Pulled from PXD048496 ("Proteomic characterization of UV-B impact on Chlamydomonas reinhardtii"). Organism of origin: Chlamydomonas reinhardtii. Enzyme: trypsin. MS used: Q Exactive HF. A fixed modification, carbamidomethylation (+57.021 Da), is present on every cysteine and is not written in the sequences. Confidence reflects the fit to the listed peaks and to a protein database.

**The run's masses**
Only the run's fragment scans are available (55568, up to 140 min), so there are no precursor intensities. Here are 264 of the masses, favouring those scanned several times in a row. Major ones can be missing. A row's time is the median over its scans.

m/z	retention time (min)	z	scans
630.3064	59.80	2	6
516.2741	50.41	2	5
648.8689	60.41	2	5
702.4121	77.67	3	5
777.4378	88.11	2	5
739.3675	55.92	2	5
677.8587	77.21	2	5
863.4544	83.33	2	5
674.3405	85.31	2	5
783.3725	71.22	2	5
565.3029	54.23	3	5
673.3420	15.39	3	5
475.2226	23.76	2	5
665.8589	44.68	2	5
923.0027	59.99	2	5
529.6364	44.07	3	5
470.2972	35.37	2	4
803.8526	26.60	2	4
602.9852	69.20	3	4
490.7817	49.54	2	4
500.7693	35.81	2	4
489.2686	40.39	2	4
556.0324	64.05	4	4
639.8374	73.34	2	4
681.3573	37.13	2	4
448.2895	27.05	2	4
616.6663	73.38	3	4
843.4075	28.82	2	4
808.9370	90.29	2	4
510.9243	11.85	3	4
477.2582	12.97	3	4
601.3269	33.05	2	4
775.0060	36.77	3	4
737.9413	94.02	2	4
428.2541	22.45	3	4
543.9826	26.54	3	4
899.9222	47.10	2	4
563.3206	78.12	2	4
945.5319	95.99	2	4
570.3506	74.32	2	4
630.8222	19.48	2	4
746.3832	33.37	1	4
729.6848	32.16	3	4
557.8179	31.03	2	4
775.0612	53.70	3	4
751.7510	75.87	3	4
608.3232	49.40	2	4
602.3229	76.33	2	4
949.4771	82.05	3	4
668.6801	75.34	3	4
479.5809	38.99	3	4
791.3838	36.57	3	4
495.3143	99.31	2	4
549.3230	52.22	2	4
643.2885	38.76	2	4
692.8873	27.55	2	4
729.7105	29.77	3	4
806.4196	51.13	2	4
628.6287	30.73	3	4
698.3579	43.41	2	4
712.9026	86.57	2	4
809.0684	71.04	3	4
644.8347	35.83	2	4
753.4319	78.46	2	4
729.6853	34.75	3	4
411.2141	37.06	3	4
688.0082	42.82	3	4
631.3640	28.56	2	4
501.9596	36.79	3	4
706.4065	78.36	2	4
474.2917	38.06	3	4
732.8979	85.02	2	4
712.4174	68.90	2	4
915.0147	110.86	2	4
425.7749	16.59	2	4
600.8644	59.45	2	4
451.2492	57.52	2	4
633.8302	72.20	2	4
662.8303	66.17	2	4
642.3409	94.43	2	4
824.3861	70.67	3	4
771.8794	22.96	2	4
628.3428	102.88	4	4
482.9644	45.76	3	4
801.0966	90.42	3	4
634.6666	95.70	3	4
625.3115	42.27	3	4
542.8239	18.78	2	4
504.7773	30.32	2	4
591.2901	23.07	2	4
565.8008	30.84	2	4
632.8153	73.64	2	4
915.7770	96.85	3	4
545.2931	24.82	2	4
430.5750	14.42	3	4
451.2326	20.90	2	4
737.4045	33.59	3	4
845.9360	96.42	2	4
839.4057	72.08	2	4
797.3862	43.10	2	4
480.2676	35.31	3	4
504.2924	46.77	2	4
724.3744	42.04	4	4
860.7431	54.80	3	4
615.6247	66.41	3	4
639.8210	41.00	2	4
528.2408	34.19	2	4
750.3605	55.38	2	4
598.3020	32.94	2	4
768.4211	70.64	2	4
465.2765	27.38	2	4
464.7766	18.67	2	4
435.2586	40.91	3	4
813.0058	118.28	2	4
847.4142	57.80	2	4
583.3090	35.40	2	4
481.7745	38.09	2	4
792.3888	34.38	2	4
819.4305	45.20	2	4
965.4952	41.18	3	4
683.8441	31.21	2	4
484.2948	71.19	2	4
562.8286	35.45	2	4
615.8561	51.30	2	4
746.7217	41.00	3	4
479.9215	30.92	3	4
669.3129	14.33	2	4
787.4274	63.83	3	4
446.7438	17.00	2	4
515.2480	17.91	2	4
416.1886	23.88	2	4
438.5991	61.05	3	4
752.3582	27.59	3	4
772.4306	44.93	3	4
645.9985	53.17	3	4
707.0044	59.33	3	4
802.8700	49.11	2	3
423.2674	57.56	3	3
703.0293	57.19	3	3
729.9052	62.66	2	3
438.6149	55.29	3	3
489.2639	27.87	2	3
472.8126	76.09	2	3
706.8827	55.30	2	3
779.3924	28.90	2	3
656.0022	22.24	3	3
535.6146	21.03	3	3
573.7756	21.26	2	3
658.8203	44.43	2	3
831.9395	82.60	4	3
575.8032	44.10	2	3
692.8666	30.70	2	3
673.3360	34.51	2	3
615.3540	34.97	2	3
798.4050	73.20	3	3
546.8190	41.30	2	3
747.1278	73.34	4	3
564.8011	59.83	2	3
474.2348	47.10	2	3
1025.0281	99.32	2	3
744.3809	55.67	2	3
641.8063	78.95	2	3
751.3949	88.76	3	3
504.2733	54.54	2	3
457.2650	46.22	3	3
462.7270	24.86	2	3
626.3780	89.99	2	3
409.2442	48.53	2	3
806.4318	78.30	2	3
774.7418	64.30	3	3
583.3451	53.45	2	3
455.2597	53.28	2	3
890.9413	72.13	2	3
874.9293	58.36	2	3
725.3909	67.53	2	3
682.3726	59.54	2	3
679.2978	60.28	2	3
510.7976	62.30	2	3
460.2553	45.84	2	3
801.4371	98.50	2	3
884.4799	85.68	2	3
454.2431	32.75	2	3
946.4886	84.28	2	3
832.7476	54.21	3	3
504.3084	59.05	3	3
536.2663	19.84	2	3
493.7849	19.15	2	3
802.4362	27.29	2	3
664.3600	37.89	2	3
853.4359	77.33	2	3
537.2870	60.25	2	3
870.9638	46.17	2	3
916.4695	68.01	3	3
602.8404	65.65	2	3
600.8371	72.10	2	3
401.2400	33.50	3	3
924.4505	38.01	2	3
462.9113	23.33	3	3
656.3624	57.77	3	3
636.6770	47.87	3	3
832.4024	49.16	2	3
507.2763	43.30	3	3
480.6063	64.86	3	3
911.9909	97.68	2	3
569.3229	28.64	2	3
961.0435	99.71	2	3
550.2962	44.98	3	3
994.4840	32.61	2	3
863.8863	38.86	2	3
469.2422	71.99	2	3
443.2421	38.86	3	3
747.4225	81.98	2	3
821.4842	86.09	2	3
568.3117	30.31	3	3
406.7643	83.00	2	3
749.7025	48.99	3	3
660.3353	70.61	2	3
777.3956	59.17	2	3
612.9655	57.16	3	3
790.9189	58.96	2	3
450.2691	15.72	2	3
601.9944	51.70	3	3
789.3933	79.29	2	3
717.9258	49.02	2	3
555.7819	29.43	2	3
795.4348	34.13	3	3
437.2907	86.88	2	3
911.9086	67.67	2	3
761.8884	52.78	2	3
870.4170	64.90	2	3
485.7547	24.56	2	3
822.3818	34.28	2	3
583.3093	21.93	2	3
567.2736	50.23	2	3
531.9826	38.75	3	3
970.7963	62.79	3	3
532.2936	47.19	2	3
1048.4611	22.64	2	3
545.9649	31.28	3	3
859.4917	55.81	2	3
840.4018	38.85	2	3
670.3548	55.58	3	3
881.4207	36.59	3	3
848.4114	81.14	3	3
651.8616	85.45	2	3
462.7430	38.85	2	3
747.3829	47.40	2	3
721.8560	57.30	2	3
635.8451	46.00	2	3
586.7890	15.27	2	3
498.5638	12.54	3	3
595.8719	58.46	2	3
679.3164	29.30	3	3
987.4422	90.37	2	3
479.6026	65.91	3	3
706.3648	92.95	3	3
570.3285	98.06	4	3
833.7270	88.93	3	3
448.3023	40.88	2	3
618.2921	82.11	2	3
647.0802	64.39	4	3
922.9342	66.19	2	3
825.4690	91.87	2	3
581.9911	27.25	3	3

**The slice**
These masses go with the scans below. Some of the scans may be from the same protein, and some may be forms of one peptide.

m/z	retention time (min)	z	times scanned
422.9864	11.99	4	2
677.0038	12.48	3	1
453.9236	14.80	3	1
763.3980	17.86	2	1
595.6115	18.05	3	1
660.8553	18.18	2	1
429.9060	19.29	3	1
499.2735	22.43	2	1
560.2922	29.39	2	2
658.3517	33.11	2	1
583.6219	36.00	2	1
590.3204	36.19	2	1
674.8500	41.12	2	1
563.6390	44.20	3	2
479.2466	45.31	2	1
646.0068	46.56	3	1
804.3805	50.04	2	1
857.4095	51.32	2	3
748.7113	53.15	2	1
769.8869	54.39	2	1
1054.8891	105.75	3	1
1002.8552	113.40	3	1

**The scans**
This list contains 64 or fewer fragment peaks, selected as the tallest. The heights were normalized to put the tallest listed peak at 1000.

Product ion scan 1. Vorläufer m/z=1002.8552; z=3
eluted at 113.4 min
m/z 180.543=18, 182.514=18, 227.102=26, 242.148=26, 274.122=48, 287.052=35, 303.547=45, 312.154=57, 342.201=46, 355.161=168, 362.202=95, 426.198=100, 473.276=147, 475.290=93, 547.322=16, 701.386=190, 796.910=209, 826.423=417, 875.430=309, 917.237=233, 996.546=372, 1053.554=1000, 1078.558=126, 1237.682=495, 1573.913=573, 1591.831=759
Ion assignments: EP internal 227.102, IQ internal 242.148, b(2) 274.122, LVE internal 342.201, PEQ internal 355.161, y(3) 362.202, QAPE internal 426.198, PVYL internal 473.276, y(4) 475.290, PVYLVE internal 701.386, y(7) 826.423, b(7) 875.430, y(9) 996.546, y(10) 1053.554, y(12) 1237.682, y(15) 1591.831
Call: LCEPVYLVEIQAPEQALGGIYSTLNTK (confidence 90%)
Source protein: Elongation factor Tu, chloroplastic (CHLRE_12g516200v5, A8JHX9)

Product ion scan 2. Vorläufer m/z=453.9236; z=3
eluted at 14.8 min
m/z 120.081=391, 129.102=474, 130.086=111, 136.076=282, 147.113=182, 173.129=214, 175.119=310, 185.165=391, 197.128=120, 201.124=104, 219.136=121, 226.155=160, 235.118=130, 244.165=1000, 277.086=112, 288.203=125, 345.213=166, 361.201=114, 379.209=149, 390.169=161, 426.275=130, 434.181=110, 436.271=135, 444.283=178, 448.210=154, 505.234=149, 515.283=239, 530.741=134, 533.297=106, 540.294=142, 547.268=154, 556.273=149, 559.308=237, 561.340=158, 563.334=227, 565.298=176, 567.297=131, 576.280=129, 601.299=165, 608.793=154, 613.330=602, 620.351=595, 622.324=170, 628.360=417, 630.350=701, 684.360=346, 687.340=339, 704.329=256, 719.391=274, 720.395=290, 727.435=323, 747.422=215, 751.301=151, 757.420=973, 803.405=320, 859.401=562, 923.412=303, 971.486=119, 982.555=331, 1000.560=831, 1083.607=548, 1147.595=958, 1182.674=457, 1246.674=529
Ion assignments: y(1)-H2O 129.102, y(1)-NH3 130.086, y(1) 147.113, a(2) 185.165, y(2)-H2O 226.155, y(2) 244.165, y(3) 345.213, M[+15.9949]EL internal 390.169, y(4)-H2O 426.275, y(8)^2+ 436.271, y(4) 444.283, y(5) 559.308, y(10)-H2O^2+ 565.298, y(6)-NH3 613.330, y(6) 630.350, y(9)-H2O 982.555, y(9) 1000.560, y(10)-CH4SO 1083.607, y(10) 1147.595, y(11)-CH4SO 1182.674, y(11) 1246.674
Call: IVM[+15.9949]ELKADVTPK (confidence 99%)
Source protein: Peptidyl-prolyl cis-trans isomerase (CHLRE_13g588100v5, A8HUU9)

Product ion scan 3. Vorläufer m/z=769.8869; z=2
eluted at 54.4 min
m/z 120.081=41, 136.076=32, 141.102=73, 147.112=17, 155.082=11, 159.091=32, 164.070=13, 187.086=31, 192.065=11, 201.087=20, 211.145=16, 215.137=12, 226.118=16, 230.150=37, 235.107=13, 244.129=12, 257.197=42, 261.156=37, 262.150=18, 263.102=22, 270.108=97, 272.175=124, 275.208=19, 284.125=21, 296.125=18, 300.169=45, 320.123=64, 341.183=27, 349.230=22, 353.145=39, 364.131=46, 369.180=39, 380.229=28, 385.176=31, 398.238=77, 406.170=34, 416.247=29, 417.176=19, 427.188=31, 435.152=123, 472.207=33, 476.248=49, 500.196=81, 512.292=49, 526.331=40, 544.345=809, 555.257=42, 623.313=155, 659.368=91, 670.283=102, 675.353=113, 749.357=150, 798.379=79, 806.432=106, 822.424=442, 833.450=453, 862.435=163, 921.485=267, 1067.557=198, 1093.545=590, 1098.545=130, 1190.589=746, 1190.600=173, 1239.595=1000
Ion assignments: imm(F) 120.081, y(1) 147.112, imm(W) 159.091, y(2)-H2O 257.197, a(2) 272.175, y(2) 275.208, DPA internal 284.125, b(2) 300.169, PATK internal 398.238, y(5)-H2O 526.331, y(5) 544.345, y(6) 659.368, y(7) 806.432, y(9) 1067.557, y(11) 1239.595
Call: LWGDNFFDPATKK (confidence 99%)
Source protein: Elongation factor Tu, chloroplastic (CHLRE_12g516200v5, A8JHX9)

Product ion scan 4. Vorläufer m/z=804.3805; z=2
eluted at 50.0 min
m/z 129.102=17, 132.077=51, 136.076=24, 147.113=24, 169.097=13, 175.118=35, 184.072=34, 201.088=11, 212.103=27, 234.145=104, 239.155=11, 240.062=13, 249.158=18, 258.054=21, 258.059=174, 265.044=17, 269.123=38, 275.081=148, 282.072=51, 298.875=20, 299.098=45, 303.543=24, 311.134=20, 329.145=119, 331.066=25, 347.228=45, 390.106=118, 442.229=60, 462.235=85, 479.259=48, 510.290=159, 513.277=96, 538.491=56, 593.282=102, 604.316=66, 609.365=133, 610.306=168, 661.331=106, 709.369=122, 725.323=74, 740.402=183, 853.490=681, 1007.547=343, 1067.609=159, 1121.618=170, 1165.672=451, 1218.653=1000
Ion assignments: y(1)-H2O 129.102, imm(Y) 136.076, y(1) 147.113, PN internal 212.103, y(2) 234.145, b(2)-NH3 258.054, PNG internal 269.123, b(2) 275.081, y(3) 347.228, b(3) 390.106, PNGPL internal 479.259, y(4) 510.290, PLMVY internal 604.316, y(5) 609.365, PNGPLM internal 610.306, y(6) 740.402, y(7) 853.490, y(9) 1007.547, y(10) 1121.618, y(11) 1218.653
Call: NCDPNGPLMVYISK (confidence 99%)
Source protein: Elongation factor Tu, chloroplastic (CHLRE_12g516200v5, A8JHX9)

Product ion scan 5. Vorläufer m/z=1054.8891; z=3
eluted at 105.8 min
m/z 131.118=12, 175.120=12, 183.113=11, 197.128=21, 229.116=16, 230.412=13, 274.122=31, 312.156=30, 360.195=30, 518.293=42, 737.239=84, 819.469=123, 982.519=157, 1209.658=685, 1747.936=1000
Relative to scan 1, the neutral mass is about 156.10 Da heavier. Recurring here: scan 1's b(2). Moved by the same mass: scan 1's y(10) to 1209.658 (y(11) here), y(15) to 1747.936 (y(16) here).
Ion assignments: y(1) 175.120, PV internal 197.128, b(2) 274.122, PVY internal 360.195, y(7) 819.469, y(11) 1209.658, y(16) 1747.936
Call: LCEPVYLVEIQAPEQALGGIYSTLNTKR (confidence 60%) / none of these (confidence 40%)
Source protein: Elongation factor Tu, chloroplastic (CHLRE_12g516200v5, A8JHX9), if the peptide is right

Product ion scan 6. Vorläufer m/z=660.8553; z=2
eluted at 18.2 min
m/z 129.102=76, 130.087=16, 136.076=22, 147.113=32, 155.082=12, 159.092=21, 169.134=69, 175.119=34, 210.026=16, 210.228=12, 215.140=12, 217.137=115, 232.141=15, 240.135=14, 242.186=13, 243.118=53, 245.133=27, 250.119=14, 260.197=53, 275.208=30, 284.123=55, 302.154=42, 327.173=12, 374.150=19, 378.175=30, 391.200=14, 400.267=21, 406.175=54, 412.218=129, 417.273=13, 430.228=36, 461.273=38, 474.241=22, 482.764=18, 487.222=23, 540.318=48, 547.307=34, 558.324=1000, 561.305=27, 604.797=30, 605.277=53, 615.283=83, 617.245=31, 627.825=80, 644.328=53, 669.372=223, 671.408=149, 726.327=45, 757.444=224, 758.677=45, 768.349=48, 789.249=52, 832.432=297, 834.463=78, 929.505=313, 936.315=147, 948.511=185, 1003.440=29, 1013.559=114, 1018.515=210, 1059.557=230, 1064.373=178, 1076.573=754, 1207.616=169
Ion assignments: y(1)-H2O 129.102, y(1)-NH3 130.087, imm(Y) 136.076, y(1) 147.113, PG internal 155.082, a(2) 217.137, b(2) 245.133, y(2) 275.208, PGE internal 284.123, b(3) 302.154, MGAN internal 374.150, NYI internal 391.200, GANY internal 406.175, PGEK internal 412.218, y(4) 461.273, y(5)-H2O 540.318, y(5) 558.324, y(6) 671.408, y(8) 948.511, y(10)-NH3 1059.557, y(10) 1076.573, y(11) 1207.616
Call: IMGANYIPGEKK (confidence 99%)
Source protein: Elongation factor Tu, chloroplastic (CHLRE_12g516200v5, A8JHX9)

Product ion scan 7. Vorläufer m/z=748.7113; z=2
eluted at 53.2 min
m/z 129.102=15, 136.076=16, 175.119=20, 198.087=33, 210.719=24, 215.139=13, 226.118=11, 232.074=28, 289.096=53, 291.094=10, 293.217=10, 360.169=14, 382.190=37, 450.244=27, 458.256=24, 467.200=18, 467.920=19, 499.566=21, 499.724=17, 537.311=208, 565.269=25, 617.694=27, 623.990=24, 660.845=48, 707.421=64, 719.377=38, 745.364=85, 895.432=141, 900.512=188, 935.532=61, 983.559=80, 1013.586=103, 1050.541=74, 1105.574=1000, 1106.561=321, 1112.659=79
Ion assignments: none
Call: unidentified

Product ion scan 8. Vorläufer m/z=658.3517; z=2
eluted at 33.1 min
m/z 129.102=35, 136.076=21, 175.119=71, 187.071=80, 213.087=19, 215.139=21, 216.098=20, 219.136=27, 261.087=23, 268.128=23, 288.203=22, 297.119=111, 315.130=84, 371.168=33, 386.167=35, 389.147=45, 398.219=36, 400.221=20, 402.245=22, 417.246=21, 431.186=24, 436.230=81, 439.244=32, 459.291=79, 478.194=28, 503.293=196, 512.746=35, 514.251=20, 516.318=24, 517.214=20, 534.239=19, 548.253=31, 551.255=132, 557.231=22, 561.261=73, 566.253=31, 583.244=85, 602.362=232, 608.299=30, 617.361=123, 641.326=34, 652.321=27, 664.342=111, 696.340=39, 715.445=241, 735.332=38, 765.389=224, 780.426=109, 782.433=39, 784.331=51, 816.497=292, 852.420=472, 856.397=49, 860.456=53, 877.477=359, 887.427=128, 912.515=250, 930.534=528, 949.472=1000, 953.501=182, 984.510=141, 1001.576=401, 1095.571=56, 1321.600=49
Ion assignments: y(1) 175.119, b(2) 187.071, y(2) 288.203, b(3)-H2O 297.119, b(3) 315.130, b(4) 386.167, ANTL internal 400.221, y(3) 402.245, y(4) 503.293, b(6)-H2O 583.244, y(5) 602.362, y(6) 715.445, y(7) 816.497, y(8) 930.534, y(9) 1001.576
Call: [+27.9949]-GTQANTLVTNIR (confidence 85%) / none of these (confidence 15%)
Source protein: Elongation factor Tu, chloroplastic (CHLRE_12g516200v5, A8JHX9)

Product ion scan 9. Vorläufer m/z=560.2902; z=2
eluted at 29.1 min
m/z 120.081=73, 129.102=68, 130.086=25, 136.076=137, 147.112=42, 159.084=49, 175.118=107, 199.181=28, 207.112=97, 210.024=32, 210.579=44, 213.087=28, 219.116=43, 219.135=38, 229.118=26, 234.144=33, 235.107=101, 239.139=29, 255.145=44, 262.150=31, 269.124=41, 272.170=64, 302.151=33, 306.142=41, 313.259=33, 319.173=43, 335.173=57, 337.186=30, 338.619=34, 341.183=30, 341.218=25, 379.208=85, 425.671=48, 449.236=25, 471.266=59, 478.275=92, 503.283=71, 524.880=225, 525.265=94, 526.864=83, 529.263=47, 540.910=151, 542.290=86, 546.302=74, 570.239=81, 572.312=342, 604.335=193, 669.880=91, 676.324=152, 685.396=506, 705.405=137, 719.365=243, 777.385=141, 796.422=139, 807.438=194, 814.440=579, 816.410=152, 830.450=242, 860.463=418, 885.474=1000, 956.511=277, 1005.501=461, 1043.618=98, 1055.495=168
Ion assignments: imm(Y) 136.076, y(1) 175.118, a(2) 207.112, b(2) 235.107, y(2)-NH3 255.145, y(2) 272.170, b(3) 306.142, y(4) 471.266, y(5) 572.312, y(6) 685.396, y(7)-H2O 796.422, y(7) 814.440, y(8) 885.474, y(9) 956.511
Call: YAAELTAQPR (confidence 90%)
Source protein: Elongation factor Tu, chloroplastic (CHLRE_12g516200v5, A8JHX9)

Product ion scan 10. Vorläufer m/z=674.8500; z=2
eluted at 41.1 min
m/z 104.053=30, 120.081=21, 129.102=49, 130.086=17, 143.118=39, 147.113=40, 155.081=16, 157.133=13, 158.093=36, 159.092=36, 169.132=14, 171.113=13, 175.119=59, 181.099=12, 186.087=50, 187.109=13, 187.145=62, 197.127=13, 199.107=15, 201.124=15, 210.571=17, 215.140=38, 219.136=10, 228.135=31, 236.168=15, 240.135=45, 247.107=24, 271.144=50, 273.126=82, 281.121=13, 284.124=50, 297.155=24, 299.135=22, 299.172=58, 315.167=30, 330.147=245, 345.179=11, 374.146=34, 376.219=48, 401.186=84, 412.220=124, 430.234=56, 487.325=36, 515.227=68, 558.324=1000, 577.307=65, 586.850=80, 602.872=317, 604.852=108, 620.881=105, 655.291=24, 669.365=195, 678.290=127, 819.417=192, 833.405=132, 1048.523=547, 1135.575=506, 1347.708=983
Against scan 6, this peptide measures about 27.99 Da heavier. Shared peaks include that scan's y(1) and y(5). Moved by the same mass: that scan's b(2) to 273.126, b(3) to 330.147.
Ion assignments: imm(M) 104.053, y(1)-H2O 129.102, y(1)-NH3 130.086, y(1) 147.113, b(2) 273.126, PGE internal 284.124, GEK-H2O internal 297.155, GEK internal 315.167, b(3) 330.147, MGAN internal 374.146, b(4) 401.186, PGEK internal 412.220, b(5) 515.227, y(5) 558.324, b(6) 678.290
Call: [+27.9949]-IMGANYIPGEKK (confidence 90%)
Source protein: Elongation factor Tu, chloroplastic (CHLRE_12g516200v5, A8JHX9)

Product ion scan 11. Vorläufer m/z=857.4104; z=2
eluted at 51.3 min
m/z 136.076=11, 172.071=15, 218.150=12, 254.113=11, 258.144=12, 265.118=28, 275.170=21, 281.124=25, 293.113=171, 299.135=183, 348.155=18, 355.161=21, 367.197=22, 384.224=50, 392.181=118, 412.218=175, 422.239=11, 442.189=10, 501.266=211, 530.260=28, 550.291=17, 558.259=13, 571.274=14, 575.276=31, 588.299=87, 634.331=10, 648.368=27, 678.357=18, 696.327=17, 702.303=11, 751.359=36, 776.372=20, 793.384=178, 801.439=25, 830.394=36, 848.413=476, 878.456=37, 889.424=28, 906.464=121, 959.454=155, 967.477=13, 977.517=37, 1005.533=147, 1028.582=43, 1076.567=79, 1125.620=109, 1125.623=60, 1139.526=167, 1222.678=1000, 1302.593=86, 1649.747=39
Ion assignments: none
Call: unknown

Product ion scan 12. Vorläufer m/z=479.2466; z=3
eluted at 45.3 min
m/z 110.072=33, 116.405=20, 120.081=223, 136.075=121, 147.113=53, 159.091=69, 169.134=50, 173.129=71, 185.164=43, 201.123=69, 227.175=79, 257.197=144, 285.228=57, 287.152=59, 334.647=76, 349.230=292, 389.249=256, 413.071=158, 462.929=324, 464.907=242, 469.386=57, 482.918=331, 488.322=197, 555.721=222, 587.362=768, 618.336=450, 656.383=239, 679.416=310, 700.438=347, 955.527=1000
Ion assignments: none
Call: not identified

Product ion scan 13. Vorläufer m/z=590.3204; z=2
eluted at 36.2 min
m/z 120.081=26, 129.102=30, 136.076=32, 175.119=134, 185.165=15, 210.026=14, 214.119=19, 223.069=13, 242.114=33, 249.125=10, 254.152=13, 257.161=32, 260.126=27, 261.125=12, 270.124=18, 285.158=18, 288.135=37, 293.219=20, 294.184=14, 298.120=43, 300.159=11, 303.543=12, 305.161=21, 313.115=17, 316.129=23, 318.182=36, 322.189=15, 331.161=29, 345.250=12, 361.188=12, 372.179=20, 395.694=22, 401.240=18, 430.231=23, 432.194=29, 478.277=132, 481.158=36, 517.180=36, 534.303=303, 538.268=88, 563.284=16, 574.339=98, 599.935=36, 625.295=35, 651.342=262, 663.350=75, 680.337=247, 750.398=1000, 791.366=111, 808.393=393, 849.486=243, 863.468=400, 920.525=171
Ion assignments: imm(F) 120.081, y(1) 175.119, b(3)-H2O 242.114, b(3) 260.126, b(4) 331.161, b(5) 430.231, y(4) 538.268, y(5) 651.342, y(7) 849.486, y(8) 920.525
Call: TGTAVVLFTDR (confidence 99%)
Source protein: RNA helicase (CHLRE_17g727700v5, A0A2K3CQR4)

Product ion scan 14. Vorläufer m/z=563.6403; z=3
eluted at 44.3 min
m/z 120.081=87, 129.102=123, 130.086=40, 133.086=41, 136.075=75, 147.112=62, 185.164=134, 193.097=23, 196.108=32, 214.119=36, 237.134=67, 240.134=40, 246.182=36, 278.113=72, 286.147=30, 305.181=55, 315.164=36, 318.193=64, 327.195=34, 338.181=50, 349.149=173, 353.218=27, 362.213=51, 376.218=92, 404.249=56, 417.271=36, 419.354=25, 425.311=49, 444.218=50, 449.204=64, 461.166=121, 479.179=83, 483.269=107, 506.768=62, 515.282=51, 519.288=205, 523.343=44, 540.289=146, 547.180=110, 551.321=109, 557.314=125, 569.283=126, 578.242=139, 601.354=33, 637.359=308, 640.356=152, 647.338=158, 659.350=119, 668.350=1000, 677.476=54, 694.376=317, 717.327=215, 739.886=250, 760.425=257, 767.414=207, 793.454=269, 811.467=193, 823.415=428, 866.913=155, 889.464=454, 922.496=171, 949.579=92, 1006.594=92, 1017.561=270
Ion assignments: imm(F) 120.081, y(1)-H2O 129.102, y(1)-NH3 130.086, imm(Y) 136.075, y(1) 147.112, b(2) 237.134, y(2) 246.182, b(3)-H2O 318.193, VEGY internal 449.204, EGYE internal 479.179, b(4) 483.269, b(5) 540.289, y(5) 637.359, a(6) 640.356, b(6) 668.350, y(6) 694.376, b(7) 767.414, y(7) 823.415, y(8) 922.496
Call: HVVFGQVVEGYEVVK (confidence 99%)
Source protein: Peptidyl-prolyl cis-trans isomerase (CHLRE_13g588100v5, A8HUU9)

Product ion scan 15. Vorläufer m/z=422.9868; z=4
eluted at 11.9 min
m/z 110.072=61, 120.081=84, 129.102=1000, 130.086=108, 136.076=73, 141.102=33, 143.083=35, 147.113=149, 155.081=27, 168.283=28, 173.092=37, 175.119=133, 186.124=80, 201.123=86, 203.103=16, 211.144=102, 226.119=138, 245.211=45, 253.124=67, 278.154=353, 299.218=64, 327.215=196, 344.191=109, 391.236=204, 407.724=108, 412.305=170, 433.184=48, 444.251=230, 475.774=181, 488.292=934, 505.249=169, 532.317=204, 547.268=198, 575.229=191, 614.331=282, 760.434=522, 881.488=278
Ion assignments: y(1)-H2O 129.102, y(1)-NH3 130.086, y(1) 147.113, GK internal 186.124, LS internal 201.123, PL internal 211.144, y(2) 278.154, b(6)^2+ 344.191, y(3) 391.236, b(4) 444.251, y(4) 488.292, y(11)-H2O^2+ 614.331, y(7) 760.434
Call: LKSDDKELSGKPLMK (confidence 99%)
Source protein: Elongation factor Tu, chloroplastic (CHLRE_12g516200v5, A8JHX9)

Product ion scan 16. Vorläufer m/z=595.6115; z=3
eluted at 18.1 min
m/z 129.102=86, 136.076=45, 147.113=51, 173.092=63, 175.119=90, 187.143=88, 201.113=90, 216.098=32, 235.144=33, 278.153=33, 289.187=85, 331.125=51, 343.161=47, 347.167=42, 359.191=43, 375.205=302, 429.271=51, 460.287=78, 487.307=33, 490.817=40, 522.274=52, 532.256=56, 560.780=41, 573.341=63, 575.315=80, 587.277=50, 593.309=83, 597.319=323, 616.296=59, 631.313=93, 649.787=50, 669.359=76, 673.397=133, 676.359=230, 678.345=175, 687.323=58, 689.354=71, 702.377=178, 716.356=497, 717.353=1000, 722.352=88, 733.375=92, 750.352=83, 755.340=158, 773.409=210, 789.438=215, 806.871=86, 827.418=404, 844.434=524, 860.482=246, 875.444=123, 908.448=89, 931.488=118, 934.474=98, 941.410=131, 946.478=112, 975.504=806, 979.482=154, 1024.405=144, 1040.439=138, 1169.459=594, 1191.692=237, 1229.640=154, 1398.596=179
Ion assignments: y(1)-H2O 129.102, y(1) 147.113, b(2) 173.092, y(2) 278.153, y(3) 375.205, y(4) 522.274, y(5) 593.309, y(14)^2+ 806.871, y(10) 1169.459, y(12) 1398.596
Call: TATITKEGCDDAFPMK (confidence 90%)
Source protein: Elongation factor Tu, chloroplastic (CHLRE_12g516200v5, A8JHX9)

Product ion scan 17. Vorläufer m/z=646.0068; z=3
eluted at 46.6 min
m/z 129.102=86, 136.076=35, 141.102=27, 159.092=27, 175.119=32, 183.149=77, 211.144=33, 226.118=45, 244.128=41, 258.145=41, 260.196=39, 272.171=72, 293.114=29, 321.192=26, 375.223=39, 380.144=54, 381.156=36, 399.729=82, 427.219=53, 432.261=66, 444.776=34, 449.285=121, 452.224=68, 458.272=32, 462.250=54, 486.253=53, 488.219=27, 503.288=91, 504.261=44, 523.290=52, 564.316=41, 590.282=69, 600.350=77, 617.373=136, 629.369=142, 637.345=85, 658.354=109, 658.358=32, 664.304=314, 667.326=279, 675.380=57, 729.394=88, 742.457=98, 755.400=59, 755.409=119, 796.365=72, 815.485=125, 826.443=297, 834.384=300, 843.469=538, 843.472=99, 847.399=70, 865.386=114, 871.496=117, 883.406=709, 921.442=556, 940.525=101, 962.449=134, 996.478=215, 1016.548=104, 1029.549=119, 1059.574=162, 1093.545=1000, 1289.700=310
Ion assignments: none
Call: unidentified

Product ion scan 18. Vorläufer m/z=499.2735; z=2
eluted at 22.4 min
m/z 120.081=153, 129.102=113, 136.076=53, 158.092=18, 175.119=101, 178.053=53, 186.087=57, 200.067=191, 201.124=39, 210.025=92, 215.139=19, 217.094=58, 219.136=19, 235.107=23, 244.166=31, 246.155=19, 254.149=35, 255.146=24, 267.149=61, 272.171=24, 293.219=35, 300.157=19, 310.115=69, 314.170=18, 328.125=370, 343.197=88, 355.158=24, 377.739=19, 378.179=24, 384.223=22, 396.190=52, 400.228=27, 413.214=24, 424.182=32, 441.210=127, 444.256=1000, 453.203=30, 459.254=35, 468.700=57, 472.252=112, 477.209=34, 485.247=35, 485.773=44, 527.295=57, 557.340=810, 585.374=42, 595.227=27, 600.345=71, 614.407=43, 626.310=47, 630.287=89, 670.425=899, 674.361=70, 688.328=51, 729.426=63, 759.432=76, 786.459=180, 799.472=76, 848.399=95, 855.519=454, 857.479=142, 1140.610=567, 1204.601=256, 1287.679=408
Ion assignments: y(1)-NH3 158.092, y(1) 175.119, GQ internal 186.087, b(3) 200.067, y(2) 246.155, b(4)-H2O 310.115, b(4) 328.125, a(5) 413.214, b(5)-NH3 424.182, b(5) 441.210, y(4) 444.256, y(5) 557.340, y(6) 670.425
Call: [+27.9949]-GGGQIIPTAR (confidence 70%) / none of these (confidence 30%)
Source protein: Elongation factor Tu, chloroplastic (CHLRE_12g516200v5, A8JHX9), if the peptide is right

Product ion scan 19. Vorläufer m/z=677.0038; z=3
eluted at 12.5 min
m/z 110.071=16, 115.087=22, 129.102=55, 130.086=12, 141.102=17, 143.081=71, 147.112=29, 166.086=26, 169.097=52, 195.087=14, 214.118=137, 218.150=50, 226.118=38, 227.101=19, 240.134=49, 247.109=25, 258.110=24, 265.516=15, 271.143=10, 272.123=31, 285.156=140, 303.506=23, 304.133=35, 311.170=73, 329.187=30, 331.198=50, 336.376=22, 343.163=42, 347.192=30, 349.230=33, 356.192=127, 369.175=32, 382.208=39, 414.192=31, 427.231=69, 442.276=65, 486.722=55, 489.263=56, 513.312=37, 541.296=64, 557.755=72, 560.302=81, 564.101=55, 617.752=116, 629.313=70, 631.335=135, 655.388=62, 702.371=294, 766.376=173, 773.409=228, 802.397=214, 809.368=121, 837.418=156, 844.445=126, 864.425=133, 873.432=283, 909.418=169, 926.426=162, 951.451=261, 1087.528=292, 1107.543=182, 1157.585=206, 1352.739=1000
Ion assignments: a(2) 115.087, y(1)-H2O 129.102, y(1)-NH3 130.086, b(2) 143.081, y(1) 147.112, b(3) 214.118, y(2) 218.150, AAD internal 258.110, AAE internal 272.123, b(4) 285.156, y(3)-H2O 329.187, AAAE internal 343.163, y(3) 347.192, b(5) 356.192, b(6) 427.231, y(5) 489.263, y(6) 560.302, y(7) 631.335, y(8) 702.371, y(16)^2+ 766.376, y(9) 773.409, y(18)^2+ 837.418, y(10) 844.445, y(19)-NH3^2+ 864.425, y(12) 1087.528
Call: AAAAAAADSNKENAAAAAAAEAK (confidence 99%)
Source protein: PHD-type domain-containing protein (CHLRE_08g380151v5, A0A2K3DHZ0)

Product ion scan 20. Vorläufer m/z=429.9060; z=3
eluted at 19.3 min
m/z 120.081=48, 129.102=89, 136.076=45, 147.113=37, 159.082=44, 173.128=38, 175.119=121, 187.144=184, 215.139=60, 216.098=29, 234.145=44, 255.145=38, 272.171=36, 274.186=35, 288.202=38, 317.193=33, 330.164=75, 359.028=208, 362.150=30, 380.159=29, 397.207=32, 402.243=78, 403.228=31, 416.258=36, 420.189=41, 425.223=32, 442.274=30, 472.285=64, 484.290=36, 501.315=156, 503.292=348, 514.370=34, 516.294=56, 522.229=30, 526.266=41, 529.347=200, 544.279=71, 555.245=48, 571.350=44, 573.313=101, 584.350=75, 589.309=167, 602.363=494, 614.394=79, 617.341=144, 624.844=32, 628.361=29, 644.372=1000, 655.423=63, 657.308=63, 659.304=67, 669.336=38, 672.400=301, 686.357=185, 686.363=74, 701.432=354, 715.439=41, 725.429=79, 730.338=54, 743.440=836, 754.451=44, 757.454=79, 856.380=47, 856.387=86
Relative to scan 8, the neutral mass is about 27.99 Da lighter. The peaks in common include scan 8's y(1), y(2), y(3), y(4), y(5) and y(6).
Ion assignments: y(1) 175.119, y(2) 288.202, y(3) 402.243, y(4) 503.292, b(6)-H2O 555.245, y(5)-H2O 584.350, y(5) 602.363, b(7) 686.357, y(6) 715.439
Call: GTQANTLVTNIR (confidence 99%)
Source protein: Elongation factor Tu, chloroplastic (CHLRE_12g516200v5, A8JHX9)

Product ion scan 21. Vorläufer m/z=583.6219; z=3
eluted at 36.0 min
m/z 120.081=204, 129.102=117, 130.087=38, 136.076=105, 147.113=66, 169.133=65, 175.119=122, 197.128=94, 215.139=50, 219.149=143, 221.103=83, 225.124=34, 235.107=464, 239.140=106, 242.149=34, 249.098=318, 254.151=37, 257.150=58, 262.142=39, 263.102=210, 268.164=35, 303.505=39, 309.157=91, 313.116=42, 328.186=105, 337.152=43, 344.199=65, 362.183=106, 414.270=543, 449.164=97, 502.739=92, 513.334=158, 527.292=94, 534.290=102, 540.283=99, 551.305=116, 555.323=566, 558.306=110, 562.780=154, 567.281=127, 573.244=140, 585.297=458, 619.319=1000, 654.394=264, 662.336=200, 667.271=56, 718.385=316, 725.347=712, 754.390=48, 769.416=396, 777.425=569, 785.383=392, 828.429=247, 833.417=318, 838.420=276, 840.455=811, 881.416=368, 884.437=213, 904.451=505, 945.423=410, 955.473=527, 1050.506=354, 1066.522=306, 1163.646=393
Ion assignments: none
Call: unknown

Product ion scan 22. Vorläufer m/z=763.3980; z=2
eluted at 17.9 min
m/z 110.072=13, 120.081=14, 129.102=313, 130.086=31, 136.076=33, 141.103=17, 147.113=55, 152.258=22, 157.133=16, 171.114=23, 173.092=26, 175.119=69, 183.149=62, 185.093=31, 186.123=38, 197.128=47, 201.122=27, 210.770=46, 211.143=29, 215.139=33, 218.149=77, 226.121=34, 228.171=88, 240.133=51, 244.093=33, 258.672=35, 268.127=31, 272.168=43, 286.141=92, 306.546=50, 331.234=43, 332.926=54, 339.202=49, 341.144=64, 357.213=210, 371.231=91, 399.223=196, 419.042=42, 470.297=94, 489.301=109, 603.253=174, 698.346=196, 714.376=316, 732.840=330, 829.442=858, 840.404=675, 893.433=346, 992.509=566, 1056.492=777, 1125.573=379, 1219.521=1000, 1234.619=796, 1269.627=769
Ion assignments: y(1)-H2O 129.102, y(1)-NH3 130.086, imm(Y) 136.076, y(1) 147.113, y(2)-NH3 201.122, b(2)-NH3 211.143, y(2) 218.149, b(2) 228.171, y(3) 331.234, b(3)-H2O 339.202, b(3) 357.213, KEL internal 371.231, b(4) 470.297, y(5) 489.301, y(9)-CH4SO 829.442, y(9) 893.433, y(10)-CH4SO 992.509, y(10) 1056.492
Call: VKELYGM[+15.9949]AESALAK (confidence 99%)
Source protein: Uncharacterized protein (CHLRE_12g549350v5, A0A2K3D6A0)

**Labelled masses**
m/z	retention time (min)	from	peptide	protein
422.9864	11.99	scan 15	LKSDDKELSGKPLMK	Elongation factor Tu, chloroplastic (A8JHX9)
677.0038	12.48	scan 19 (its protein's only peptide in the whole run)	AAAAAAADSNKENAAAAAAAEAK	PHD-type domain-containing protein (A0A2K3DHZ0) (rests on one peptide)
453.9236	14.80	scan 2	IVM[+15.9949]ELKADVTPK	Peptidyl-prolyl cis-trans isomerase (A8HUU9)
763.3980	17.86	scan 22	VKELYGM[+15.9949]AESALAK	Uncharacterized protein (A0A2K3D6A0)
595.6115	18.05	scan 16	TATITKEGCDDAFPMK	Elongation factor Tu, chloroplastic (A8JHX9)
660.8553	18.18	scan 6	IMGANYIPGEKK	Elongation factor Tu, chloroplastic (A8JHX9)
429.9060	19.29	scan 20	GTQANTLVTNIR	Elongation factor Tu, chloroplastic (A8JHX9)
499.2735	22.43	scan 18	[+27.9949]-GGGQIIPTAR (uncertain)	Elongation factor Tu, chloroplastic (A8JHX9), if the peptide is right
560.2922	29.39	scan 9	YAAELTAQPR	Elongation factor Tu, chloroplastic (A8JHX9)
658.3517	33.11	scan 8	[+27.9949]-GTQANTLVTNIR	Elongation factor Tu, chloroplastic (A8JHX9)
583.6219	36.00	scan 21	no label	-
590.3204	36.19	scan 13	TGTAVVLFTDR	RNA helicase (A0A2K3CQR4)
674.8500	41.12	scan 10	[+27.9949]-IMGANYIPGEKK	Elongation factor Tu, chloroplastic (A8JHX9)
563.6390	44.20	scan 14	HVVFGQVVEGYEVVK	Peptidyl-prolyl cis-trans isomerase (A8HUU9)
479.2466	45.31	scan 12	no label	-
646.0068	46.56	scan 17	no label	-
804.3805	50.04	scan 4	NCDPNGPLMVYISK	Elongation factor Tu, chloroplastic (A8JHX9)
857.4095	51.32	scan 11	no label	-
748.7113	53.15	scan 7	no label	-
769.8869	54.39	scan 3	LWGDNFFDPATKK	Elongation factor Tu, chloroplastic (A8JHX9)
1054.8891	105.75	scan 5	LCEPVYLVEIQAPEQALGGIYSTLNTKR (uncertain)	Elongation factor Tu, chloroplastic (A8JHX9), if the peptide is right
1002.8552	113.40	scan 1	LCEPVYLVEIQAPEQALGGIYSTLNTK	Elongation factor Tu, chloroplastic (A8JHX9)

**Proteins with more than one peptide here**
- Scans 1, 3, 4, 6, 8, 9, 10, 15, 16 and 20: 8 peptides of Elongation factor Tu, chloroplastic (CHLRE_12g516200v5, A8JHX9). These scans cover residues 244-256, 307-321, 371-384, 413-424, 466-481, 717-753 and 815-826 of its 845 residues. Scans 5 and 18 may belong here too.
- Scans 2 and 14: 2 peptides of Peptidyl-prolyl cis-trans isomerase (CHLRE_13g588100v5, A8HUU9). These scans cover residues 54-65 and 160-174 of its 280 residues.